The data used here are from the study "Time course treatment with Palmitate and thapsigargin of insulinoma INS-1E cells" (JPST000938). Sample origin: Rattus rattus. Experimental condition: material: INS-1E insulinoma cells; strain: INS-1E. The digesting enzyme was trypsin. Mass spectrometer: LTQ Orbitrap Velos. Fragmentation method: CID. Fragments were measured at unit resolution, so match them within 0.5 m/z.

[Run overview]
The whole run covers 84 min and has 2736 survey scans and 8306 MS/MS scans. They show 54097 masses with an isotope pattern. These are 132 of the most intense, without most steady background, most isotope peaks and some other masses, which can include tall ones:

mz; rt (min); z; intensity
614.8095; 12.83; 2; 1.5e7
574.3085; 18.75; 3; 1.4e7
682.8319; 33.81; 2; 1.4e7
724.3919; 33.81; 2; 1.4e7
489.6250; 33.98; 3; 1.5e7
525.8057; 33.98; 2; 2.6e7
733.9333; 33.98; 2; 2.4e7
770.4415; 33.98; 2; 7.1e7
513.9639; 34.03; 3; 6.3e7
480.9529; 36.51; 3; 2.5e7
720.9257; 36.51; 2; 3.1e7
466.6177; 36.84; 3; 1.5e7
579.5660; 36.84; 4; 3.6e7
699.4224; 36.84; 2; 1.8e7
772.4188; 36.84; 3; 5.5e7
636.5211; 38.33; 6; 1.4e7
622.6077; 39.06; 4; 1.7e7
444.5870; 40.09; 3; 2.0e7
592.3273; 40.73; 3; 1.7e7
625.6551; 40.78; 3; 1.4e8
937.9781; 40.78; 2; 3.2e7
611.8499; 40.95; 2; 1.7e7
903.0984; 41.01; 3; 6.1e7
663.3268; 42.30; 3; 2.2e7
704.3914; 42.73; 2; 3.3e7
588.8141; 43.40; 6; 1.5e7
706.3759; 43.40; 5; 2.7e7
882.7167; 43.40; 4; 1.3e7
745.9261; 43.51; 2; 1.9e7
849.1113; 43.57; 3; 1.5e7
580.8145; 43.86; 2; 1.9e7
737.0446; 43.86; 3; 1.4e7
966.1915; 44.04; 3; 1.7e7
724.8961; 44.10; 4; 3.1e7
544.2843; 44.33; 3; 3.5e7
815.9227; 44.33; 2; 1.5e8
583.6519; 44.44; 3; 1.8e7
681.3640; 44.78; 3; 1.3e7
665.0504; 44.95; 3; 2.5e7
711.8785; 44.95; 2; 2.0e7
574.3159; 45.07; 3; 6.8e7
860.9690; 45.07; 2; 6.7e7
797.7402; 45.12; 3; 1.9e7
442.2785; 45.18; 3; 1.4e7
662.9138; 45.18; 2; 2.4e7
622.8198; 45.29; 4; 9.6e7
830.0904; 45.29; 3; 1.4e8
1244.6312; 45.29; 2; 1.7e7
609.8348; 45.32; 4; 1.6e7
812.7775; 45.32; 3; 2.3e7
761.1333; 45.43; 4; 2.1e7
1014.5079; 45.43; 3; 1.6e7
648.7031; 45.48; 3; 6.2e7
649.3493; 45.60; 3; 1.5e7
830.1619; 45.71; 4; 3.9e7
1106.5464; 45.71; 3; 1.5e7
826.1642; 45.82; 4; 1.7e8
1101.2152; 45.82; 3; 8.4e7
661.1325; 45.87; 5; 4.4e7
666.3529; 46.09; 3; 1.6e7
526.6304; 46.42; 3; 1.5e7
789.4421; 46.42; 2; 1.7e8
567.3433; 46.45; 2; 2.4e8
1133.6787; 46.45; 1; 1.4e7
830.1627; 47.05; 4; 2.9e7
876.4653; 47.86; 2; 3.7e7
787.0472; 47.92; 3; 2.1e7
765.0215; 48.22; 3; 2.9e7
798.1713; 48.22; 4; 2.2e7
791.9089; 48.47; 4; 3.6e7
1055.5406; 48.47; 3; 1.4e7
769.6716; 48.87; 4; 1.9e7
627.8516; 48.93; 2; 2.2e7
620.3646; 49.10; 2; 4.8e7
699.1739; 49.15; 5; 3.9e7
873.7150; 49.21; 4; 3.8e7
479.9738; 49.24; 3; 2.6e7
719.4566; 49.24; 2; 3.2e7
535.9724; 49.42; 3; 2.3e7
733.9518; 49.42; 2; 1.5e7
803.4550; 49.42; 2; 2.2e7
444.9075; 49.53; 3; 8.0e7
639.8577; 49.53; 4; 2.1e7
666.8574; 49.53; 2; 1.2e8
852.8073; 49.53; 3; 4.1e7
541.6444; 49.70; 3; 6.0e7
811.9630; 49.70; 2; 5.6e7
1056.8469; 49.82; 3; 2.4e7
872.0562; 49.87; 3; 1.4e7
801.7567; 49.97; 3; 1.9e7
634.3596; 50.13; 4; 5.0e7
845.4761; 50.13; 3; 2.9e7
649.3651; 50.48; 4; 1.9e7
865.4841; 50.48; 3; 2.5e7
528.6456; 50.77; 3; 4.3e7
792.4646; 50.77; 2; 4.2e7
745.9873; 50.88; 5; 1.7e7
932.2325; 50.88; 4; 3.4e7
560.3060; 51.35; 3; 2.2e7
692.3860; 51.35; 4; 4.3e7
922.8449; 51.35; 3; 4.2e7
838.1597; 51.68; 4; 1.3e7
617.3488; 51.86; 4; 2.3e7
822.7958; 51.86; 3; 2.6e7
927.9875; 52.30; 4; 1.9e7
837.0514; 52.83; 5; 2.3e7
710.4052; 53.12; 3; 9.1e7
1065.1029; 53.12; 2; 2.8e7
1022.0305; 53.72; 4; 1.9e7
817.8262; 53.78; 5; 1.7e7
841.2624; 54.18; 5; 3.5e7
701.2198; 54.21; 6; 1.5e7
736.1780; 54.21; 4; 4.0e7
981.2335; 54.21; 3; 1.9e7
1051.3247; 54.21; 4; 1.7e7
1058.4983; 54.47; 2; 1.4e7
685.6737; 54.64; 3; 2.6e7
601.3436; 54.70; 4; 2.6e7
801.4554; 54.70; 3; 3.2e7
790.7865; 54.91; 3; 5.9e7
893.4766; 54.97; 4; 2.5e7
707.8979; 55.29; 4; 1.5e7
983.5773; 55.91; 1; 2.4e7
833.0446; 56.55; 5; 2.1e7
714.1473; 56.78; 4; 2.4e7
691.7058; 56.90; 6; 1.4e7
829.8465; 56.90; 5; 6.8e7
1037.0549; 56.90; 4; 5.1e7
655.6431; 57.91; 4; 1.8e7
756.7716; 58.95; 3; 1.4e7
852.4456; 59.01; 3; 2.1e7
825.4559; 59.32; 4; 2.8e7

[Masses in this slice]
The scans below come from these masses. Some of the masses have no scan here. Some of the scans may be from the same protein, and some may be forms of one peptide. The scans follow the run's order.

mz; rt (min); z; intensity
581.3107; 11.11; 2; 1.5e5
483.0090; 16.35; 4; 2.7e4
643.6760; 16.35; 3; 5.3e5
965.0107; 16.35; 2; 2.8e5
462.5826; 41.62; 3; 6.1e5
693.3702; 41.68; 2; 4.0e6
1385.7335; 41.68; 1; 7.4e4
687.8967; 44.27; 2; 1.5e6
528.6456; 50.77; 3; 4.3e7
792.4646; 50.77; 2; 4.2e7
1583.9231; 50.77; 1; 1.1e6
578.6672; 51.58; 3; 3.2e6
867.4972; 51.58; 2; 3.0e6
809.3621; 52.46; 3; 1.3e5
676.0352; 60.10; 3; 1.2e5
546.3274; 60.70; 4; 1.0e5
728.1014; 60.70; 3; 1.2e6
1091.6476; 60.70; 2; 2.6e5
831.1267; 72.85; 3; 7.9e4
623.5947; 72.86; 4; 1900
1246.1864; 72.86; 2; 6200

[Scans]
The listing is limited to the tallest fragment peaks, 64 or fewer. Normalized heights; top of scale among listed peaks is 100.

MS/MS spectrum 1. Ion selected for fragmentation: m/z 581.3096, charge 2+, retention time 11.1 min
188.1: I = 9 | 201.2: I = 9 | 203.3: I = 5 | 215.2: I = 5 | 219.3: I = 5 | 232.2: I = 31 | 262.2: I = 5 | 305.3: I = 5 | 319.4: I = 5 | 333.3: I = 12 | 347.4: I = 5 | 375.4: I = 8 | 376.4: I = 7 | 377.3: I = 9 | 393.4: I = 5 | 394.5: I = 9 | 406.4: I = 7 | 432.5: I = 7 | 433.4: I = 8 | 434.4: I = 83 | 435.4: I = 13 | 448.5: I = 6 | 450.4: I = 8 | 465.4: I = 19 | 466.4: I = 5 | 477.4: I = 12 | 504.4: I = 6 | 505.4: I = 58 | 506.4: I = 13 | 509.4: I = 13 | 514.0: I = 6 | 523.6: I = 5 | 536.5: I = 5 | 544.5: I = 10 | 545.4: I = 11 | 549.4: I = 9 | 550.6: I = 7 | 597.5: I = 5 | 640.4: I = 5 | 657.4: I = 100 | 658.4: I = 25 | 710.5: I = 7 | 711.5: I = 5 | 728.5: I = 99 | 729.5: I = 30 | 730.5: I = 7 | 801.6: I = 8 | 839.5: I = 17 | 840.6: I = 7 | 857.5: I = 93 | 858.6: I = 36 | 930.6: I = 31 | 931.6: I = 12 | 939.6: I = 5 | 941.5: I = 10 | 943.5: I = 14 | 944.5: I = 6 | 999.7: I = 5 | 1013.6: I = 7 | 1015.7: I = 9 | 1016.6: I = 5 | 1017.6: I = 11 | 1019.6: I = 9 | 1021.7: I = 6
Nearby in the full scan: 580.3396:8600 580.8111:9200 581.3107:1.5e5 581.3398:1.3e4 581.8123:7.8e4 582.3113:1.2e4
Suggested sequence: [iTRAQ8plex]-EAPGAAEGR (95%)
From: Solute carrier family 12 member 9 (Slc12a9, Q66HR0, Rattus norvegicus)
Identified fragments:
188.1: I = 9 ? | 201.2: I = 9 ? | 203.3: I = 5 ? | 215.2: I = 5 y2-NH3 | 219.3: I = 5 ? | 232.2: I = 31 y2 | 262.2: I = 5 ? | 305.3: I = 5 ? | 319.4: I = 5 ? | 333.3: I = 12 ? | 347.4: I = 5 ? | 375.4: I = 8 ? | 376.4: I = 7 ? | 377.3: I = 9 ? | 393.4: I = 5 ? | 394.5: I = 9 ? | 406.4: I = 7 a1 | 432.5: I = 7 ? | 433.4: I = 8 ? | 434.4: I = 83 b1 | 435.4: I = 13 b1 iso1 | 448.5: I = 6 ? | 450.4: I = 8 ? | 465.4: I = 19 ? | 466.4: I = 5 ? | 477.4: I = 12 a2 | 504.4: I = 6 ? | 505.4: I = 58 b2 | 506.4: I = 13 b2 iso1 | 509.4: I = 13 ? | 514.0: I = 6 ? | 523.6: I = 5 ? | 536.5: I = 5 ? | 544.5: I = 10 ? | 545.4: I = 11 ? | 549.4: I = 9 ? | 550.6: I = 7 ? | 597.5: I = 5 ? | 640.4: I = 5 y7-NH3 | 657.4: I = 100 y7 | 658.4: I = 25 y7 iso1 | 710.5: I = 7 y8-H2O | 711.5: I = 5 ? | 728.5: I = 99 y8 | 729.5: I = 30 y8 iso1 | 730.5: I = 7 b5 | 801.6: I = 8 b6 | 839.5: I = 17 ? | 840.6: I = 7 ? | 857.5: I = 93 ? | 858.6: I = 36 ? | 930.6: I = 31 b7 | 931.6: I = 12 b7 iso1 | 939.6: I = 5 ? | 941.5: I = 10 ? | 943.5: I = 14 ? | 944.5: I = 6 ? | 999.7: I = 5 ? | 1013.6: I = 7 ? | 1015.7: I = 9 ? | 1016.6: I = 5 ? | 1017.6: I = 11 ? | 1019.6: I = 9 ? | 1021.7: I = 6 ?

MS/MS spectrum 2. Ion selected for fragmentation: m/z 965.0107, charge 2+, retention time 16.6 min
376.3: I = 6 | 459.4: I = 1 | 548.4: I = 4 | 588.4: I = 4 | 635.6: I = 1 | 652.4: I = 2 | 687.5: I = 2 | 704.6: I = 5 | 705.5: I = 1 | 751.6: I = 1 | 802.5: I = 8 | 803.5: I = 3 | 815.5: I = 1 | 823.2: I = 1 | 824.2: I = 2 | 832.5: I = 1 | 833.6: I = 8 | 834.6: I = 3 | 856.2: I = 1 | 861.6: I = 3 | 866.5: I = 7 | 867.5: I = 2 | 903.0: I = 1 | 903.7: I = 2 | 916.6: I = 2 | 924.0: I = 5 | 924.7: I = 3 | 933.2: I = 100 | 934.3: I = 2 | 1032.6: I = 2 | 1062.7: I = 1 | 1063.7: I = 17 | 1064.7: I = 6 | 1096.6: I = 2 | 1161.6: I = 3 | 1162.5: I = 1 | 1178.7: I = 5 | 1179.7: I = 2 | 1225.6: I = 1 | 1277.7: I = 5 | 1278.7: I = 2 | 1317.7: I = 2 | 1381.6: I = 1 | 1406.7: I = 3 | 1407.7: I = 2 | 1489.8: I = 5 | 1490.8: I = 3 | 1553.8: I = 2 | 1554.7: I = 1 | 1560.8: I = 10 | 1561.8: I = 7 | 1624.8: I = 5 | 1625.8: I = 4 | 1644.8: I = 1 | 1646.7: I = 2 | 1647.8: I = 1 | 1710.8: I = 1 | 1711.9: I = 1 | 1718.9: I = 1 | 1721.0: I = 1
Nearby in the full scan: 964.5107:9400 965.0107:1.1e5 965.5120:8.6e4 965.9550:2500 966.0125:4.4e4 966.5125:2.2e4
Suggested sequence: [iTRAQ8plex]-AM[Oxidation]EVDTEERPK[iTRAQ8plex] (99%)
From: Nucleolar protein 16 (Nop16, Q1RP77, Rattus norvegicus)
Identified fragments:
376.3: I = 6 b1 | 459.4: I = 1 ? | 548.4: I = 4 y2 | 588.4: I = 4 ? | 635.6: I = 1 ? | 652.4: I = 2 b3 | 687.5: I = 2 y3-NH3 | 704.6: I = 5 y3 | 705.5: I = 1 y3 iso1 | 751.6: I = 1 ? | 802.5: I = 8 ? | 803.5: I = 3 ? | 815.5: I = 1 ? | 823.2: I = 1 ? | 824.2: I = 2 ? | 832.5: I = 1 ? | 833.6: I = 8 y4 | 834.6: I = 3 y4 iso1 | 856.2: I = 1 ? | 861.6: I = 3 ? | 866.5: I = 7 b5 | 867.5: I = 2 b5 iso1 | 903.0: I = 1 ? | 903.7: I = 2 ? | 916.6: I = 2 ? | 924.0: I = 5 ? | 924.7: I = 3 ? | 933.2: I = 100 ? | 934.3: I = 2 ? | 1032.6: I = 2 ? | 1062.7: I = 1 ? | 1063.7: I = 17 y6 | 1064.7: I = 6 y6 iso1 | 1096.6: I = 2 b7 | 1161.6: I = 3 y7-NH3 | 1162.5: I = 1 y7-NH3 iso1 | 1178.7: I = 5 y7 | 1179.7: I = 2 y7 iso1 | 1225.6: I = 1 b8 | 1277.7: I = 5 y8 | 1278.7: I = 2 y8 iso1 | 1317.7: I = 2 ? | 1381.6: I = 1 ? | 1406.7: I = 3 y9 | 1407.7: I = 2 y9 iso1 | 1489.8: I = 5 ? | 1490.8: I = 3 ? | 1553.8: I = 2 ? | 1554.7: I = 1 ? | 1560.8: I = 10 ? | 1561.8: I = 7 ? | 1624.8: I = 5 ? | 1625.8: I = 4 ? | 1644.8: I = 1 ? | 1646.7: I = 2 ? | 1647.8: I = 1 ? | 1710.8: I = 1 ? | 1711.9: I = 1 ? | 1718.9: I = 1 ? | 1721.0: I = 1 ?

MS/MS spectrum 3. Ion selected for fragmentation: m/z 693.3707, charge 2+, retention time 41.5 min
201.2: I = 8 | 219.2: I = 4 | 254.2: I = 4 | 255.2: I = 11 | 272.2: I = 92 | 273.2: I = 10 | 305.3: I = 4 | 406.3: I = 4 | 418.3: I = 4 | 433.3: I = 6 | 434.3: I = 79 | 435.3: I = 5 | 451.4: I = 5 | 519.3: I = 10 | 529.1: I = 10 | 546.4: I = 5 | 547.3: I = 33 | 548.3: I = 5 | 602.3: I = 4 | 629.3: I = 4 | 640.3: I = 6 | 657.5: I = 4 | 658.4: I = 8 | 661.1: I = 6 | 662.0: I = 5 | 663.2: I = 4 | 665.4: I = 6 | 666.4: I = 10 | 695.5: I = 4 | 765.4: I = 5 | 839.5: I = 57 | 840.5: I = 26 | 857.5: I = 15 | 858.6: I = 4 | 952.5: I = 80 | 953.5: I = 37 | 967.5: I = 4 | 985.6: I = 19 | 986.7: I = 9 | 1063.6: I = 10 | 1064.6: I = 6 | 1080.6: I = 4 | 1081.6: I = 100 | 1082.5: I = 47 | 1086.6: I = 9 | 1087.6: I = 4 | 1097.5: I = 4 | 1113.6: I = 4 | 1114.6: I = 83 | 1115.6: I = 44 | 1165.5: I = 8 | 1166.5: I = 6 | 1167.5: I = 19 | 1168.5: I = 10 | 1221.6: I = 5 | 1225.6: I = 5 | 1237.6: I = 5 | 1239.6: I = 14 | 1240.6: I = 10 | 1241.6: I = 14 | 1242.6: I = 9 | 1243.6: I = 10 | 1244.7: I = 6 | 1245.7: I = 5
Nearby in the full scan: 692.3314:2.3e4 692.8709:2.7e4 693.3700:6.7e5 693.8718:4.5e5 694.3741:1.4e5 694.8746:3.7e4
Suggested sequence: [iTRAQ8plex]-EIFYQEPR (95%)
From: Proline-rich protein 3 (Prr3, Q6MG07, Rattus norvegicus)
Identified fragments:
201.2: I = 8 ? | 219.2: I = 4 ? | 254.2: I = 4 y2-H2O | 255.2: I = 11 y2-NH3 | 272.2: I = 92 y2 | 273.2: I = 10 ? | 305.3: I = 4 ? | 406.3: I = 4 a1 | 418.3: I = 4 ? | 433.3: I = 6 ? | 434.3: I = 79 b1 | 435.3: I = 5 b1 iso1 | 451.4: I = 5 ? | 519.3: I = 10 a2 | 529.1: I = 10 ? | 546.4: I = 5 ? | 547.3: I = 33 b2 | 548.3: I = 5 b2 iso1 | 602.3: I = 4 ? | 629.3: I = 4 ? | 640.3: I = 6 ? | 657.5: I = 4 ? | 658.4: I = 8 ? | 661.1: I = 6 ? | 662.0: I = 5 ? | 663.2: I = 4 ? | 665.4: I = 6 ? | 666.4: I = 10 a3 | 695.5: I = 4 ? | 765.4: I = 5 ? | 839.5: I = 57 y6 | 840.5: I = 26 y6 iso1 | 857.5: I = 15 b4 | 858.6: I = 4 b4 iso1 | 952.5: I = 80 y7 | 953.5: I = 37 y7 iso1 | 967.5: I = 4 b5-H2O | 985.6: I = 19 b5 | 986.7: I = 9 b5 iso1 | 1063.6: I = 10 ? | 1064.6: I = 6 ? | 1080.6: I = 4 ? | 1081.6: I = 100 ? | 1082.5: I = 47 ? | 1086.6: I = 9 a6 | 1087.6: I = 4 ? | 1097.5: I = 4 b6-NH3 | 1113.6: I = 4 ? | 1114.6: I = 83 b6 | 1115.6: I = 44 b6 iso1 | 1165.5: I = 8 ? | 1166.5: I = 6 ? | 1167.5: I = 19 ? | 1168.5: I = 10 ? | 1221.6: I = 5 ? | 1225.6: I = 5 ? | 1237.6: I = 5 ? | 1239.6: I = 14 ? | 1240.6: I = 10 ? | 1241.6: I = 14 ? | 1242.6: I = 9 ? | 1243.6: I = 10 ? | 1244.7: I = 6 ? | 1245.7: I = 5 ?

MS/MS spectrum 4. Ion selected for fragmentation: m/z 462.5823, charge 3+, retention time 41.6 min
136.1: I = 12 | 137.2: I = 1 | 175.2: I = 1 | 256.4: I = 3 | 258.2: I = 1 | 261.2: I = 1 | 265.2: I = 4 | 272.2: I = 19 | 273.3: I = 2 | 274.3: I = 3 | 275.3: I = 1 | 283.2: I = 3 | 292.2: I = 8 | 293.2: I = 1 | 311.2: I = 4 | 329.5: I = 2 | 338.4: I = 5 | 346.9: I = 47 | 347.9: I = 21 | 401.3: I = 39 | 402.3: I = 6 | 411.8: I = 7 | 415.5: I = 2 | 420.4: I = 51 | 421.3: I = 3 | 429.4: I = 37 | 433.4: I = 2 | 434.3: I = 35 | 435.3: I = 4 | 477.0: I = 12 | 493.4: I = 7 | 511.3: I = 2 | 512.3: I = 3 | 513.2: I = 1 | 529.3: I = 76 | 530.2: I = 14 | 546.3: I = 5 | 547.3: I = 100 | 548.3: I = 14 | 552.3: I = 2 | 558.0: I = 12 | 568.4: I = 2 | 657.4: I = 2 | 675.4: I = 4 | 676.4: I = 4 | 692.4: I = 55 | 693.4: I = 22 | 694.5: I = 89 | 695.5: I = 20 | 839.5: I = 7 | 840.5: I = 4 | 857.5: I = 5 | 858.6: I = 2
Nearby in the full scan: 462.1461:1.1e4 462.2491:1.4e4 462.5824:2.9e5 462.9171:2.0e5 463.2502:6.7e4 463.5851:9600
Same neutral mass as scan 3, in a different charge state and at about the same time. The peaks in common include that scan's b1, b2, b4, y2 and y6.
Suggested sequence: [iTRAQ8plex]-EIFYQEPR (99%)
From: Proline-rich protein 3 (Prr3, Q6MG07, Rattus norvegicus)
Identified fragments:
136.1: I = 12 Imm-Y | 137.2: I = 1 ? | 175.2: I = 1 ? | 256.4: I = 3 ? | 258.2: I = 1 ? | 261.2: I = 1 ? | 265.2: I = 4 y4(2+) | 272.2: I = 19 y2 | 273.3: I = 2 ? | 274.3: I = 3 ? | 275.3: I = 1 ? | 283.2: I = 3 ? | 292.2: I = 8 ? | 293.2: I = 1 ? | 311.2: I = 4 ? | 329.5: I = 2 ? | 338.4: I = 5 ? | 346.9: I = 47 y5(2+) | 347.9: I = 21 ? | 401.3: I = 39 y3 | 402.3: I = 6 y3 iso1 | 411.8: I = 7 ? | 415.5: I = 2 ? | 420.4: I = 51 y6(2+) | 421.3: I = 3 ? | 429.4: I = 37 b4(2+) | 433.4: I = 2 ? | 434.3: I = 35 b1 | 435.3: I = 4 b1 iso1 | 477.0: I = 12 y7(2+) | 493.4: I = 7 b5(2+) | 511.3: I = 2 ? | 512.3: I = 3 y4-NH3 | 513.2: I = 1 y4-NH3 iso1 | 529.3: I = 76 y4 | 530.2: I = 14 y4 iso1 | 546.3: I = 5 ? | 547.3: I = 100 b2 | 548.3: I = 14 b2 iso1 | 552.3: I = 2 ? | 558.0: I = 12 b6(2+) | 568.4: I = 2 ? | 657.4: I = 2 ? | 675.4: I = 4 y5-NH3 | 676.4: I = 4 b3-H2O | 692.4: I = 55 y5 | 693.4: I = 22 y5 iso1 | 694.5: I = 89 b3 | 695.5: I = 20 b3 iso1 | 839.5: I = 7 y6 | 840.5: I = 4 y6 iso1 | 857.5: I = 5 b4 | 858.6: I = 2 b4 iso1

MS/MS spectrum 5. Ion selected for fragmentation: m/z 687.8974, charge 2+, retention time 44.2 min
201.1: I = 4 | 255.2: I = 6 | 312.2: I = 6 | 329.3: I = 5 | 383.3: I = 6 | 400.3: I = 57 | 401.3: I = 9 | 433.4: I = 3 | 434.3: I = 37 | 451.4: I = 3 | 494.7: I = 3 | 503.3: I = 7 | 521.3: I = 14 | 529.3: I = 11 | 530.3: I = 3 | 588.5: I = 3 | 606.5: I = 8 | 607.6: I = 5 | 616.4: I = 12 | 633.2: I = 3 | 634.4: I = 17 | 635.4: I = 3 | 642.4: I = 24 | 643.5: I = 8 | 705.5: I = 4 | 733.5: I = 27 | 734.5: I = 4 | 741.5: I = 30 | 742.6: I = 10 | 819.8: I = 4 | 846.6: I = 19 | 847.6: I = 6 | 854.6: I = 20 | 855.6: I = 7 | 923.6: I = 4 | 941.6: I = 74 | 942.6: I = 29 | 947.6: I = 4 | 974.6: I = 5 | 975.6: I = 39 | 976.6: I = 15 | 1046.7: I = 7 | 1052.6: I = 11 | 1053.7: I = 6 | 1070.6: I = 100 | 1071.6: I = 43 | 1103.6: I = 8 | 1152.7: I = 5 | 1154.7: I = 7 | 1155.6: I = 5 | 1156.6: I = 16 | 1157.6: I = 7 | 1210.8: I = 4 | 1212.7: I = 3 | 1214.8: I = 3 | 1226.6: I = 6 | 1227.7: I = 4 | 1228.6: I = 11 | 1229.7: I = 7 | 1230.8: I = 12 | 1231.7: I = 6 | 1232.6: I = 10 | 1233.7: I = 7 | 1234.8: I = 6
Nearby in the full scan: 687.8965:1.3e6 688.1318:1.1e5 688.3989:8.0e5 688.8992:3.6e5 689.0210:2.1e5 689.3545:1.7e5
Suggested sequence: [iTRAQ8plex]-ESLVLEAGPR (99%)
From: 5-azacytidine induced gene 1 (Predicted), isoform CRA_a (Cep131, A6HLA8, Rattus norvegicus)
Identified fragments:
201.1: I = 4 ? | 255.2: I = 6 y2-NH3 | 312.2: I = 6 y3-NH3 | 329.3: I = 5 y3 | 383.3: I = 6 y4-NH3 | 400.3: I = 57 y4 | 401.3: I = 9 y4 iso1 | 433.4: I = 3 ? | 434.3: I = 37 b1 | 451.4: I = 3 ? | 494.7: I = 3 ? | 503.3: I = 7 b2-H2O | 521.3: I = 14 b2 | 529.3: I = 11 y5 | 530.3: I = 3 y5 iso1 | 588.5: I = 3 ? | 606.5: I = 8 a3 | 607.6: I = 5 ? | 616.4: I = 12 b3-H2O | 633.2: I = 3 ? | 634.4: I = 17 b3 | 635.4: I = 3 b3 iso1 | 642.4: I = 24 y6 | 643.5: I = 8 y6 iso1 | 705.5: I = 4 a4 | 733.5: I = 27 b4 | 734.5: I = 4 b4 iso1 | 741.5: I = 30 y7 | 742.6: I = 10 y7 iso1 | 819.8: I = 4 ? | 846.6: I = 19 b5 | 847.6: I = 6 b5 iso1 | 854.6: I = 20 y8 | 855.6: I = 7 y8 iso1 | 923.6: I = 4 y9-H2O | 941.6: I = 74 y9 | 942.6: I = 29 y9 iso1 | 947.6: I = 4 a6 | 974.6: I = 5 ? | 975.6: I = 39 b6 | 976.6: I = 15 b6 iso1 | 1046.7: I = 7 b7 | 1052.6: I = 11 ? | 1053.7: I = 6 ? | 1070.6: I = 100 ? | 1071.6: I = 43 ? | 1103.6: I = 8 b8 | 1152.7: I = 5 ? | 1154.7: I = 7 ? | 1155.6: I = 5 ? | 1156.6: I = 16 ? | 1157.6: I = 7 ? | 1210.8: I = 4 ? | 1212.7: I = 3 ? | 1214.8: I = 3 ? | 1226.6: I = 6 ? | 1227.7: I = 4 ? | 1228.6: I = 11 ? | 1229.7: I = 7 ? | 1230.8: I = 12 ? | 1231.7: I = 6 ? | 1232.6: I = 10 ? | 1233.7: I = 7 ? | 1234.8: I = 6 ?

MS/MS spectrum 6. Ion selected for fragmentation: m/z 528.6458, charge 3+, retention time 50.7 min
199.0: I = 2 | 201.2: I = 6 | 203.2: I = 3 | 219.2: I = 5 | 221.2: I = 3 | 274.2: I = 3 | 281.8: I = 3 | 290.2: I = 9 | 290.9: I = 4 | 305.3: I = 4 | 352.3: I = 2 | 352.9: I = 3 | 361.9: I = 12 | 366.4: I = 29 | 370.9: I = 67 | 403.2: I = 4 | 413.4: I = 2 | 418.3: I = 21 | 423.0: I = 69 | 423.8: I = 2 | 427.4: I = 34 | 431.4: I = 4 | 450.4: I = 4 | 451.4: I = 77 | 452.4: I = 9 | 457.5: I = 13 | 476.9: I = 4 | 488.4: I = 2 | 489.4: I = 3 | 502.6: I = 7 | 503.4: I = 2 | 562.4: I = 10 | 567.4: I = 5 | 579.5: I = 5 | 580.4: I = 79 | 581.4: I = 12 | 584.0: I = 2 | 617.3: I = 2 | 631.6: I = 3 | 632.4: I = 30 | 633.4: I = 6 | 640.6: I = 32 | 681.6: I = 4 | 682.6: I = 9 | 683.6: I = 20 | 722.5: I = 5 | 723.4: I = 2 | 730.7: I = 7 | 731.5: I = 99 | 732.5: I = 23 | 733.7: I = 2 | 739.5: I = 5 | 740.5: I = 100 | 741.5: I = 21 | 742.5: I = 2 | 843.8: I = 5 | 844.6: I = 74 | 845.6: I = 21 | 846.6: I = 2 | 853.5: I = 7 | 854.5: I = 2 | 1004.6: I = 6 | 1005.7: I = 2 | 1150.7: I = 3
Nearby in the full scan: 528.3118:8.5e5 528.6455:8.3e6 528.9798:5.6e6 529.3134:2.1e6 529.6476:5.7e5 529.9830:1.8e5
Suggested sequence: [iTRAQ8plex]-LVDVIC[Carbamidomethyl]EK[iTRAQ8plex] (99%)
From: Ras-related protein Rab-3A (Rab3a, P63012, Rattus norvegicus)
Identified fragments:
199.0: I = 2 ? | 201.2: I = 6 ? | 203.2: I = 3 ? | 219.2: I = 5 ? | 221.2: I = 3 ? | 274.2: I = 3 ? | 281.8: I = 3 ? | 290.2: I = 9 ? | 290.9: I = 4 ? | 305.3: I = 4 ? | 352.3: I = 2 ? | 352.9: I = 3 ? | 361.9: I = 12 ? | 366.4: I = 29 b4(2+) | 370.9: I = 67 y3(2+) | 403.2: I = 4 ? | 413.4: I = 2 ? | 418.3: I = 21 b1 | 423.0: I = 69 b5(2+) | 423.8: I = 2 ? | 427.4: I = 34 y4(2+) | 431.4: I = 4 ? | 450.4: I = 4 ? | 451.4: I = 77 y1 | 452.4: I = 9 y1 iso1 | 457.5: I = 13 ? | 476.9: I = 4 y5(2+) | 488.4: I = 2 ? | 489.4: I = 3 a2 | 502.6: I = 7 ? | 503.4: I = 2 ? | 562.4: I = 10 y2-H2O | 567.4: I = 5 b7(2+) | 579.5: I = 5 ? | 580.4: I = 79 y2 | 581.4: I = 12 y2 iso1 | 584.0: I = 2 y7(2+) | 617.3: I = 2 ? | 631.6: I = 3 ? | 632.4: I = 30 b3 | 633.4: I = 6 b3 iso1 | 640.6: I = 32 ? | 681.6: I = 4 ? | 682.6: I = 9 ? | 683.6: I = 20 ? | 722.5: I = 5 y3-H2O | 723.4: I = 2 ? | 730.7: I = 7 ? | 731.5: I = 99 b4 | 732.5: I = 23 b4 iso1 | 733.7: I = 2 ? | 739.5: I = 5 ? | 740.5: I = 100 y3 | 741.5: I = 21 y3 iso1 | 742.5: I = 2 ? | 843.8: I = 5 ? | 844.6: I = 74 b5 | 845.6: I = 21 b5 iso1 | 846.6: I = 2 ? | 853.5: I = 7 y4 | 854.5: I = 2 y4 iso1 | 1004.6: I = 6 b6 | 1005.7: I = 2 b6 iso1 | 1150.7: I = 3 ?

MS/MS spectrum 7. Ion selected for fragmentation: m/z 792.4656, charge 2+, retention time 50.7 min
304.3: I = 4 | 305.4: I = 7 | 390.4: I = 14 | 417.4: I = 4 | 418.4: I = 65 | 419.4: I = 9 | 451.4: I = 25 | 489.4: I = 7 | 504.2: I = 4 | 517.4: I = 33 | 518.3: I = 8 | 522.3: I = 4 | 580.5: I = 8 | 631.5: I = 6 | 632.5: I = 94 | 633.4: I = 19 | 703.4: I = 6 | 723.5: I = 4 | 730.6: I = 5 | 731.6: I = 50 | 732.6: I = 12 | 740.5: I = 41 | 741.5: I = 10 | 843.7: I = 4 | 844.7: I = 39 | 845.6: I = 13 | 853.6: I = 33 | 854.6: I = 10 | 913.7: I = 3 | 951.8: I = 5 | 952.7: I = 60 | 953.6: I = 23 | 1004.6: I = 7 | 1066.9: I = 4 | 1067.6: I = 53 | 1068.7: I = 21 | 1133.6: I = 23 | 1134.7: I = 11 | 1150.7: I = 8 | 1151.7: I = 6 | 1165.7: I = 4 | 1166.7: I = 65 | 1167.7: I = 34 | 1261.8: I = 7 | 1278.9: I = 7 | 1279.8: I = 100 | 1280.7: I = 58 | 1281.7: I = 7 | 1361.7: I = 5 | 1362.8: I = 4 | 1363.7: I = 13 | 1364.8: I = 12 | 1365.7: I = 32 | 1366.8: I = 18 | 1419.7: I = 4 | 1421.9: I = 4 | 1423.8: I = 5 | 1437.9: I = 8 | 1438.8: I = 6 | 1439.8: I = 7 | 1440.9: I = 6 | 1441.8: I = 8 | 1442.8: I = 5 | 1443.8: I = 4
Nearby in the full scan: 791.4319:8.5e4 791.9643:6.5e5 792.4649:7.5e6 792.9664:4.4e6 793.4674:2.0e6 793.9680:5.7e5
The same neutral mass as scan 6, at another charge and at about the same time. The peaks in common include that scan's b3, b4, b5, b6, y1, y2, y3 and y4.
Suggested sequence: [iTRAQ8plex]-LVDVIC[Carbamidomethyl]EK[iTRAQ8plex] (99%)
From: Ras-related protein Rab-3A (Rab3a, P63012, Rattus norvegicus)
Identified fragments:
304.3: I = 4 ? | 305.4: I = 7 ? | 390.4: I = 14 a1 | 417.4: I = 4 ? | 418.4: I = 65 b1 | 419.4: I = 9 b1 iso1 | 451.4: I = 25 y1 | 489.4: I = 7 a2 | 504.2: I = 4 ? | 517.4: I = 33 b2 | 518.3: I = 8 b2 iso1 | 522.3: I = 4 ? | 580.5: I = 8 y2 | 631.5: I = 6 ? | 632.5: I = 94 b3 | 633.4: I = 19 b3 iso1 | 703.4: I = 6 ? | 723.5: I = 4 y3-NH3 | 730.6: I = 5 ? | 731.6: I = 50 b4 | 732.6: I = 12 b4 iso1 | 740.5: I = 41 y3 | 741.5: I = 10 y3 iso1 | 843.7: I = 4 ? | 844.7: I = 39 b5 | 845.6: I = 13 b5 iso1 | 853.6: I = 33 y4 | 854.6: I = 10 y4 iso1 | 913.7: I = 3 ? | 951.8: I = 5 ? | 952.7: I = 60 y5 | 953.6: I = 23 y5 iso1 | 1004.6: I = 7 b6 | 1066.9: I = 4 ? | 1067.6: I = 53 y6 | 1068.7: I = 21 y6 iso1 | 1133.6: I = 23 b7 | 1134.7: I = 11 b7 iso1 | 1150.7: I = 8 ? | 1151.7: I = 6 ? | 1165.7: I = 4 ? | 1166.7: I = 65 y7 | 1167.7: I = 34 y7 iso1 | 1261.8: I = 7 ? | 1278.9: I = 7 ? | 1279.8: I = 100 ? | 1280.7: I = 58 ? | 1281.7: I = 7 ? | 1361.7: I = 5 ? | 1362.8: I = 4 ? | 1363.7: I = 13 ? | 1364.8: I = 12 ? | 1365.7: I = 32 ? | 1366.8: I = 18 ? | 1419.7: I = 4 ? | 1421.9: I = 4 ? | 1423.8: I = 5 ? | 1437.9: I = 8 ? | 1438.8: I = 6 ? | 1439.8: I = 7 ? | 1440.9: I = 6 ? | 1441.8: I = 8 ? | 1442.8: I = 5 ? | 1443.8: I = 4 ?

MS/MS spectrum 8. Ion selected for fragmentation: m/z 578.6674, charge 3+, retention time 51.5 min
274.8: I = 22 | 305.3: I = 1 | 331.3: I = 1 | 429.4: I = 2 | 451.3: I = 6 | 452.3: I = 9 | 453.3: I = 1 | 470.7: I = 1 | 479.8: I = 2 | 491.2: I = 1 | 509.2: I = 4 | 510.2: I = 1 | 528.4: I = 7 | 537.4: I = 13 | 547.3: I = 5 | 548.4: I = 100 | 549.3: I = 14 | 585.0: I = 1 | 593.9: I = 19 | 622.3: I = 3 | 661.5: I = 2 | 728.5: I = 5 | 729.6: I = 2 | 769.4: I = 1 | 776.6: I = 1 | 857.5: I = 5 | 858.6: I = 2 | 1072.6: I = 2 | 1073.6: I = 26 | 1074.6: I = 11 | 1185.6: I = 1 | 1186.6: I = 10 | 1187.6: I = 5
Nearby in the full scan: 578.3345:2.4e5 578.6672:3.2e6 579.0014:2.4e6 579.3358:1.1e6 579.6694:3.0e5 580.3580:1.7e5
Suggested sequence: [iTRAQ8plex]-FLYETDIPK[iTRAQ8plex] (99%)
From: Marker of proliferation Ki-67 (Mki67, D4A0Y6, Rattus norvegicus)
Identified fragments:
274.8: I = 22 y2(2+) | 305.3: I = 1 ? | 331.3: I = 1 ? | 429.4: I = 2 b4(2+) | 451.3: I = 6 y1 | 452.3: I = 9 b1 | 453.3: I = 1 b1 iso1 | 470.7: I = 1 ? | 479.8: I = 2 b5(2+) | 491.2: I = 1 ? | 509.2: I = 4 ? | 510.2: I = 1 ? | 528.4: I = 7 b6-H2O(2+) | 537.4: I = 13 a2 or b6(2+) | 547.3: I = 5 b2-H2O | 548.4: I = 100 y2 | 549.3: I = 14 y2 iso1 | 585.0: I = 1 ? | 593.9: I = 19 b7(2+) | 622.3: I = 3 ? | 661.5: I = 2 y3 | 728.5: I = 5 b3 | 729.6: I = 2 b3 iso1 | 769.4: I = 1 ? | 776.6: I = 1 ? | 857.5: I = 5 b4 | 858.6: I = 2 b4 iso1 | 1072.6: I = 2 ? | 1073.6: I = 26 b6 | 1074.6: I = 11 b6 iso1 | 1185.6: I = 1 ? | 1186.6: I = 10 b7 | 1187.6: I = 5 b7 iso1

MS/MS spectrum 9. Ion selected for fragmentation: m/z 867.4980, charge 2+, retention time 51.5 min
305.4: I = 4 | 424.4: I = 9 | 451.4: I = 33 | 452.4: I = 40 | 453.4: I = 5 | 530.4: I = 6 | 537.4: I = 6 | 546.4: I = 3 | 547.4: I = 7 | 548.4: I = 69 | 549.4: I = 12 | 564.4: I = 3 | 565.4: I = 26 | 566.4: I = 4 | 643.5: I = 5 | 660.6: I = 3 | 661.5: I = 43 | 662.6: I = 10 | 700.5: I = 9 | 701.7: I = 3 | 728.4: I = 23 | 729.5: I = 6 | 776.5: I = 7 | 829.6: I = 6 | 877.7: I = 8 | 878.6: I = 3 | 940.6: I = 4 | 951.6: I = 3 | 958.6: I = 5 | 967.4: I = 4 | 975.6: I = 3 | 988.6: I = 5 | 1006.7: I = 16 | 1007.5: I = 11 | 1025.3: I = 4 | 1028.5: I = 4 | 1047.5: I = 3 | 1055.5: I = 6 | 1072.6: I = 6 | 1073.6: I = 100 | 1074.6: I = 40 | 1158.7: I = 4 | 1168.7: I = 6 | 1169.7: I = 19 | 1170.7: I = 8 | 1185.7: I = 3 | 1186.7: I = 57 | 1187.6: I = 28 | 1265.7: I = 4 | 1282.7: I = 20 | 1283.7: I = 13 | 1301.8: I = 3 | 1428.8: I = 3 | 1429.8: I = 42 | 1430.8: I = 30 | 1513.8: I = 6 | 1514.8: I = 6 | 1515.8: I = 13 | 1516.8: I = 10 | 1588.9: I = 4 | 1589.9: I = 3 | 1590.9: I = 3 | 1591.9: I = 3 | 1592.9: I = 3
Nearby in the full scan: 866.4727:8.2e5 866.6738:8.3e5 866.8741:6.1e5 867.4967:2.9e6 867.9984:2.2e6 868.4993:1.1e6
Same neutral mass as scan 8, at another charge and at about the same time. Shared peaks include scan 8's b1, b3, b6, b7, y1, y2 and y3.
Suggested sequence: [iTRAQ8plex]-FLYETDIPK[iTRAQ8plex] (99%)
From: Marker of proliferation Ki-67 (Mki67, D4A0Y6, Rattus norvegicus)
Identified fragments:
305.4: I = 4 ? | 424.4: I = 9 a1 | 451.4: I = 33 y1 | 452.4: I = 40 b1 | 453.4: I = 5 b1 iso1 | 530.4: I = 6 y2-H2O | 537.4: I = 6 a2 | 546.4: I = 3 ? | 547.4: I = 7 b2-H2O | 548.4: I = 69 y2 | 549.4: I = 12 y2 iso1 | 564.4: I = 3 ? | 565.4: I = 26 b2 | 566.4: I = 4 b2 iso1 | 643.5: I = 5 y3-H2O | 660.6: I = 3 ? | 661.5: I = 43 y3 | 662.6: I = 10 y3 iso1 | 700.5: I = 9 a3 | 701.7: I = 3 ? | 728.4: I = 23 b3 | 729.5: I = 6 b3 iso1 | 776.5: I = 7 y4 | 829.6: I = 6 a4 | 877.7: I = 8 y5 | 878.6: I = 3 y5 iso1 | 940.6: I = 4 b5-H2O | 951.6: I = 3 ? | 958.6: I = 5 b5 | 967.4: I = 4 ? | 975.6: I = 3 ? | 988.6: I = 5 y6-H2O | 1006.7: I = 16 y6 | 1007.5: I = 11 ? | 1025.3: I = 4 ? | 1028.5: I = 4 ? | 1047.5: I = 3 ? | 1055.5: I = 6 b6-H2O | 1072.6: I = 6 ? | 1073.6: I = 100 b6 | 1074.6: I = 40 b6 iso1 | 1158.7: I = 4 a7 | 1168.7: I = 6 b7-H2O | 1169.7: I = 19 y7 | 1170.7: I = 8 y7 iso1 | 1185.7: I = 3 ? | 1186.7: I = 57 b7 | 1187.6: I = 28 b7 iso1 | 1265.7: I = 4 ? | 1282.7: I = 20 y8 | 1283.7: I = 13 ? | 1301.8: I = 3 ? | 1428.8: I = 3 ? | 1429.8: I = 42 ? | 1430.8: I = 30 ? | 1513.8: I = 6 ? | 1514.8: I = 6 ? | 1515.8: I = 13 ? | 1516.8: I = 10 ? | 1588.9: I = 4 ? | 1589.9: I = 3 ? | 1590.9: I = 3 ? | 1591.9: I = 3 ? | 1592.9: I = 3 ?

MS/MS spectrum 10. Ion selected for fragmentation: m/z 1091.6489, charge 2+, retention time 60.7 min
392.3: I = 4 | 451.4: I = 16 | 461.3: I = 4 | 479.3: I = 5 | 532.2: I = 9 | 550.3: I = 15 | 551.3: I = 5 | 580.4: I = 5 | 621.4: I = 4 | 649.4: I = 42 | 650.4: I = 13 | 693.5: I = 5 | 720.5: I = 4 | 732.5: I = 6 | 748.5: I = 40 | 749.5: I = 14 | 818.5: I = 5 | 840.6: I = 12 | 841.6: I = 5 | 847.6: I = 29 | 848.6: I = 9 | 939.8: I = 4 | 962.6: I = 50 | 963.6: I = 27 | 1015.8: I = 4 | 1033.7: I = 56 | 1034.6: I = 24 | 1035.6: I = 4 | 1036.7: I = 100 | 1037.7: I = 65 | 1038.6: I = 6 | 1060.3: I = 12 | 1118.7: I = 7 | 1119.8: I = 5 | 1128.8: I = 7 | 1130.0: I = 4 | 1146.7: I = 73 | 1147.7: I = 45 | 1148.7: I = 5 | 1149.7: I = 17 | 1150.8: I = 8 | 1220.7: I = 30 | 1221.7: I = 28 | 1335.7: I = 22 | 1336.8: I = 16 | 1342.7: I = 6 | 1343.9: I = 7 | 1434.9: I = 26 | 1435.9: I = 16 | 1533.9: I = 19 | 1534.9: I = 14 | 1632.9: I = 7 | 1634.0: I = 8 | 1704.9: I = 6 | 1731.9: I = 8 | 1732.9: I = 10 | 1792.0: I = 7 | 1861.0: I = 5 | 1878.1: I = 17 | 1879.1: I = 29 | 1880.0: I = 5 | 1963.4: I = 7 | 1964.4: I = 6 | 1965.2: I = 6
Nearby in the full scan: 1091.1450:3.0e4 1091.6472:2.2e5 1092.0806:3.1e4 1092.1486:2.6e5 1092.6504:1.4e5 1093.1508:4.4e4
Suggested sequence: [iTRAQ8plex]-SSAVVVDAIPVFLEK[iTRAQ8plex] (99%)
From: E3 ubiquitin-protein ligase TRIP12 (Trip12, F1LP64, Rattus norvegicus)
Identified fragments:
392.3: I = 4 b1 | 451.4: I = 16 y1 | 461.3: I = 4 b2-H2O | 479.3: I = 5 b2 | 532.2: I = 9 b3-H2O | 550.3: I = 15 b3 | 551.3: I = 5 b3 iso1 | 580.4: I = 5 y2 | 621.4: I = 4 a4 | 649.4: I = 42 b4 | 650.4: I = 13 b4 iso1 | 693.5: I = 5 y3 | 720.5: I = 4 a5 | 732.5: I = 6 ? | 748.5: I = 40 b5 | 749.5: I = 14 b5 iso1 | 818.5: I = 5 ? | 840.6: I = 12 y4 | 841.6: I = 5 y4 iso1 | 847.6: I = 29 b6 | 848.6: I = 9 b6 iso1 | 939.8: I = 4 y5 | 962.6: I = 50 b7 | 963.6: I = 27 b7 iso1 | 1015.8: I = 4 ? | 1033.7: I = 56 b8 | 1034.6: I = 24 b8 iso1 | 1035.6: I = 4 ? | 1036.7: I = 100 y6 | 1037.7: I = 65 y6 iso1 | 1038.6: I = 6 ? | 1060.3: I = 12 ? | 1118.7: I = 7 a9 | 1119.8: I = 5 ? | 1128.8: I = 7 b9-H2O | 1130.0: I = 4 ? | 1146.7: I = 73 b9 | 1147.7: I = 45 b9 iso1 | 1148.7: I = 5 ? | 1149.7: I = 17 y7 | 1150.8: I = 8 y7 iso1 | 1220.7: I = 30 y8 | 1221.7: I = 28 y8 iso1 | 1335.7: I = 22 y9 | 1336.8: I = 16 y9 iso1 | 1342.7: I = 6 b11 | 1343.9: I = 7 ? | 1434.9: I = 26 y10 | 1435.9: I = 16 y10 iso1 | 1533.9: I = 19 y11 | 1534.9: I = 14 y11 iso1 | 1632.9: I = 7 y12 | 1634.0: I = 8 y12 iso1 | 1704.9: I = 6 ? | 1731.9: I = 8 b14 | 1732.9: I = 10 b14 iso1 | 1792.0: I = 7 ? | 1861.0: I = 5 ? | 1878.1: I = 17 ? | 1879.1: I = 29 ? | 1880.0: I = 5 ? | 1963.4: I = 7 ? | 1964.4: I = 6 ? | 1965.2: I = 6 ?

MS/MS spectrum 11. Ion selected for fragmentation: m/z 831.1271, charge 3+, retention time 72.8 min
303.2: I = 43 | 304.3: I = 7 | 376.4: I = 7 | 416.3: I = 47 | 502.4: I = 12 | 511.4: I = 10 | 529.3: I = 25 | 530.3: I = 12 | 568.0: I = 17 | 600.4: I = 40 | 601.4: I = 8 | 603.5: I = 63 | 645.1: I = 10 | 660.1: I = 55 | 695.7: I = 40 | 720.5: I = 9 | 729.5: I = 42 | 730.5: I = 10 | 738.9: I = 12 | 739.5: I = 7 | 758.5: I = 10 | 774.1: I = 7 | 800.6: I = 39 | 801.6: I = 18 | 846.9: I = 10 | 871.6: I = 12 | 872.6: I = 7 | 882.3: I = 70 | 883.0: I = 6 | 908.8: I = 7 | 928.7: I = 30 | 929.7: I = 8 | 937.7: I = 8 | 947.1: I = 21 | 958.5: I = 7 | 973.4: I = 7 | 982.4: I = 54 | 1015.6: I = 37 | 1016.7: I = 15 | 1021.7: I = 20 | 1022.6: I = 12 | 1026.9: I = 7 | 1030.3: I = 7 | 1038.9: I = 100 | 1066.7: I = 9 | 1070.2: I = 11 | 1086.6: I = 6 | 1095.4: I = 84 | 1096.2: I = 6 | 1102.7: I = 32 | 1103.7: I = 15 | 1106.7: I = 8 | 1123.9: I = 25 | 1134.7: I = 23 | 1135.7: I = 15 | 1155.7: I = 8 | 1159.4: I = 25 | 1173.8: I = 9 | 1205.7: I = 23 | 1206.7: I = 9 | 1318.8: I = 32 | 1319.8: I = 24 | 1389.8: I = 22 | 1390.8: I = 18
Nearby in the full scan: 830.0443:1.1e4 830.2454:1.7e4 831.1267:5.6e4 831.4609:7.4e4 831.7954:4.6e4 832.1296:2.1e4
Suggested sequence: [iTRAQ8plex]-AESGASTILALASSQAEALLGAR (99%)
From: Armadillo repeat containing, X-linked 4 (Armcx4, A0A8I5ZMH4, Rattus norvegicus)
Identified fragments:
303.2: I = 43 y3 | 304.3: I = 7 ? | 376.4: I = 7 b1 | 416.3: I = 47 y4 | 502.4: I = 12 ? | 511.4: I = 10 y5-H2O or b8(2+) | 529.3: I = 25 y5 | 530.3: I = 12 y5 iso1 | 568.0: I = 17 b9(2+) | 600.4: I = 40 y6 | 601.4: I = 8 y6 iso1 | 603.5: I = 63 b10(2+) | 645.1: I = 10 ? | 660.1: I = 55 b11(2+) | 695.7: I = 40 b12(2+) | 720.5: I = 9 b5 | 729.5: I = 42 y7 | 730.5: I = 10 y7 iso1 | 738.9: I = 12 b13(2+) | 739.5: I = 7 ? | 758.5: I = 10 ? | 774.1: I = 7 ? | 800.6: I = 39 y8 | 801.6: I = 18 y8 iso1 | 846.9: I = 10 b15(2+) | 871.6: I = 12 ? | 872.6: I = 7 ? | 882.3: I = 70 b16(2+) | 883.0: I = 6 ? | 908.8: I = 7 ? | 928.7: I = 30 y9 | 929.7: I = 8 y9 iso1 | 937.7: I = 8 b17-H2O(2+) | 947.1: I = 21 ? | 958.5: I = 7 ? | 973.4: I = 7 ? | 982.4: I = 54 b18(2+) | 1015.6: I = 37 y10 | 1016.7: I = 15 y10 iso1 | 1021.7: I = 20 b8 | 1022.6: I = 12 b8 iso1 | 1026.9: I = 7 ? | 1030.3: I = 7 ? | 1038.9: I = 100 b19(2+) | 1066.7: I = 9 ? | 1070.2: I = 11 ? | 1086.6: I = 6 ? | 1095.4: I = 84 b20(2+) | 1096.2: I = 6 ? | 1102.7: I = 32 y11 | 1103.7: I = 15 y11 iso1 | 1106.7: I = 8 a9 | 1123.9: I = 25 b21(2+) | 1134.7: I = 23 b9 | 1135.7: I = 15 b9 iso1 | 1155.7: I = 8 y12-H2O | 1159.4: I = 25 b22(2+) | 1173.8: I = 9 y12 | 1205.7: I = 23 b10 | 1206.7: I = 9 b10 iso1 | 1318.8: I = 32 b11 | 1319.8: I = 24 b11 iso1 | 1389.8: I = 22 b12 | 1390.8: I = 18 b12 iso1

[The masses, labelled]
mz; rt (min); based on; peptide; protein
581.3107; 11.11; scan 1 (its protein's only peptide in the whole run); [iTRAQ8plex]-EAPGAAEGR; Slc12a9 (rests on one peptide)
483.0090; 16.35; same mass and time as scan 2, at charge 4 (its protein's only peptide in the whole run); [iTRAQ8plex]-AM[Oxidation]EVDTEERPK[iTRAQ8plex]; Nop16 (rests on one peptide)
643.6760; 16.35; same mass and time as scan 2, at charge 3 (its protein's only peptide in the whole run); [iTRAQ8plex]-AM[Oxidation]EVDTEERPK[iTRAQ8plex]; Nop16 (rests on one peptide)
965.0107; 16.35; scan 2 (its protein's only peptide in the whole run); [iTRAQ8plex]-AM[Oxidation]EVDTEERPK[iTRAQ8plex]; Nop16 (rests on one peptide)
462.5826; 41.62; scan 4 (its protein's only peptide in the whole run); [iTRAQ8plex]-EIFYQEPR; Prr3 (rests on one peptide)
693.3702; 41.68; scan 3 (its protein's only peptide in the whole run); [iTRAQ8plex]-EIFYQEPR; Prr3 (rests on one peptide)
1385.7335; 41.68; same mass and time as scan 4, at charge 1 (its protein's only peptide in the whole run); [iTRAQ8plex]-EIFYQEPR; Prr3 (rests on one peptide)
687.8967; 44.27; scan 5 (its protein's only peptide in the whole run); [iTRAQ8plex]-ESLVLEAGPR; Cep131 (rests on one peptide)
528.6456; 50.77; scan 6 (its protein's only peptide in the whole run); [iTRAQ8plex]-LVDVIC[Carbamidomethyl]EK[iTRAQ8plex]; Rab3a (rests on one peptide)
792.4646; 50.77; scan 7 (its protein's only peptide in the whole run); [iTRAQ8plex]-LVDVIC[Carbamidomethyl]EK[iTRAQ8plex]; Rab3a (rests on one peptide)
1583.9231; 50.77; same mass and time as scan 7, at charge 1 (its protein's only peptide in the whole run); [iTRAQ8plex]-LVDVIC[Carbamidomethyl]EK[iTRAQ8plex]; Rab3a (rests on one peptide)
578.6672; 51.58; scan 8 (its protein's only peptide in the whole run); [iTRAQ8plex]-FLYETDIPK[iTRAQ8plex]; Mki67 (rests on one peptide)
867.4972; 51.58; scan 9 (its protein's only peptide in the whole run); [iTRAQ8plex]-FLYETDIPK[iTRAQ8plex]; Mki67 (rests on one peptide)
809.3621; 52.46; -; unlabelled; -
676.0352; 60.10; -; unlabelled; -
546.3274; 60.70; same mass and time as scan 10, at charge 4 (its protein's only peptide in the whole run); [iTRAQ8plex]-SSAVVVDAIPVFLEK[iTRAQ8plex]; Trip12 (rests on one peptide)
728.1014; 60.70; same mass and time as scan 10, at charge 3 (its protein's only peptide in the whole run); [iTRAQ8plex]-SSAVVVDAIPVFLEK[iTRAQ8plex]; Trip12 (rests on one peptide)
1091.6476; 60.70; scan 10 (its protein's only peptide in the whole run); [iTRAQ8plex]-SSAVVVDAIPVFLEK[iTRAQ8plex]; Trip12 (rests on one peptide)
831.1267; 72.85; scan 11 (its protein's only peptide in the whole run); [iTRAQ8plex]-AESGASTILALASSQAEALLGAR; Armcx4 (rests on one peptide)
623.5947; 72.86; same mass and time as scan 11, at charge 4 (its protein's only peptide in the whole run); [iTRAQ8plex]-AESGASTILALASSQAEALLGAR; Armcx4 (rests on one peptide)
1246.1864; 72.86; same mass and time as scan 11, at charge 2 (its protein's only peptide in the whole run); [iTRAQ8plex]-AESGASTILALASSQAEALLGAR; Armcx4 (rests on one peptide)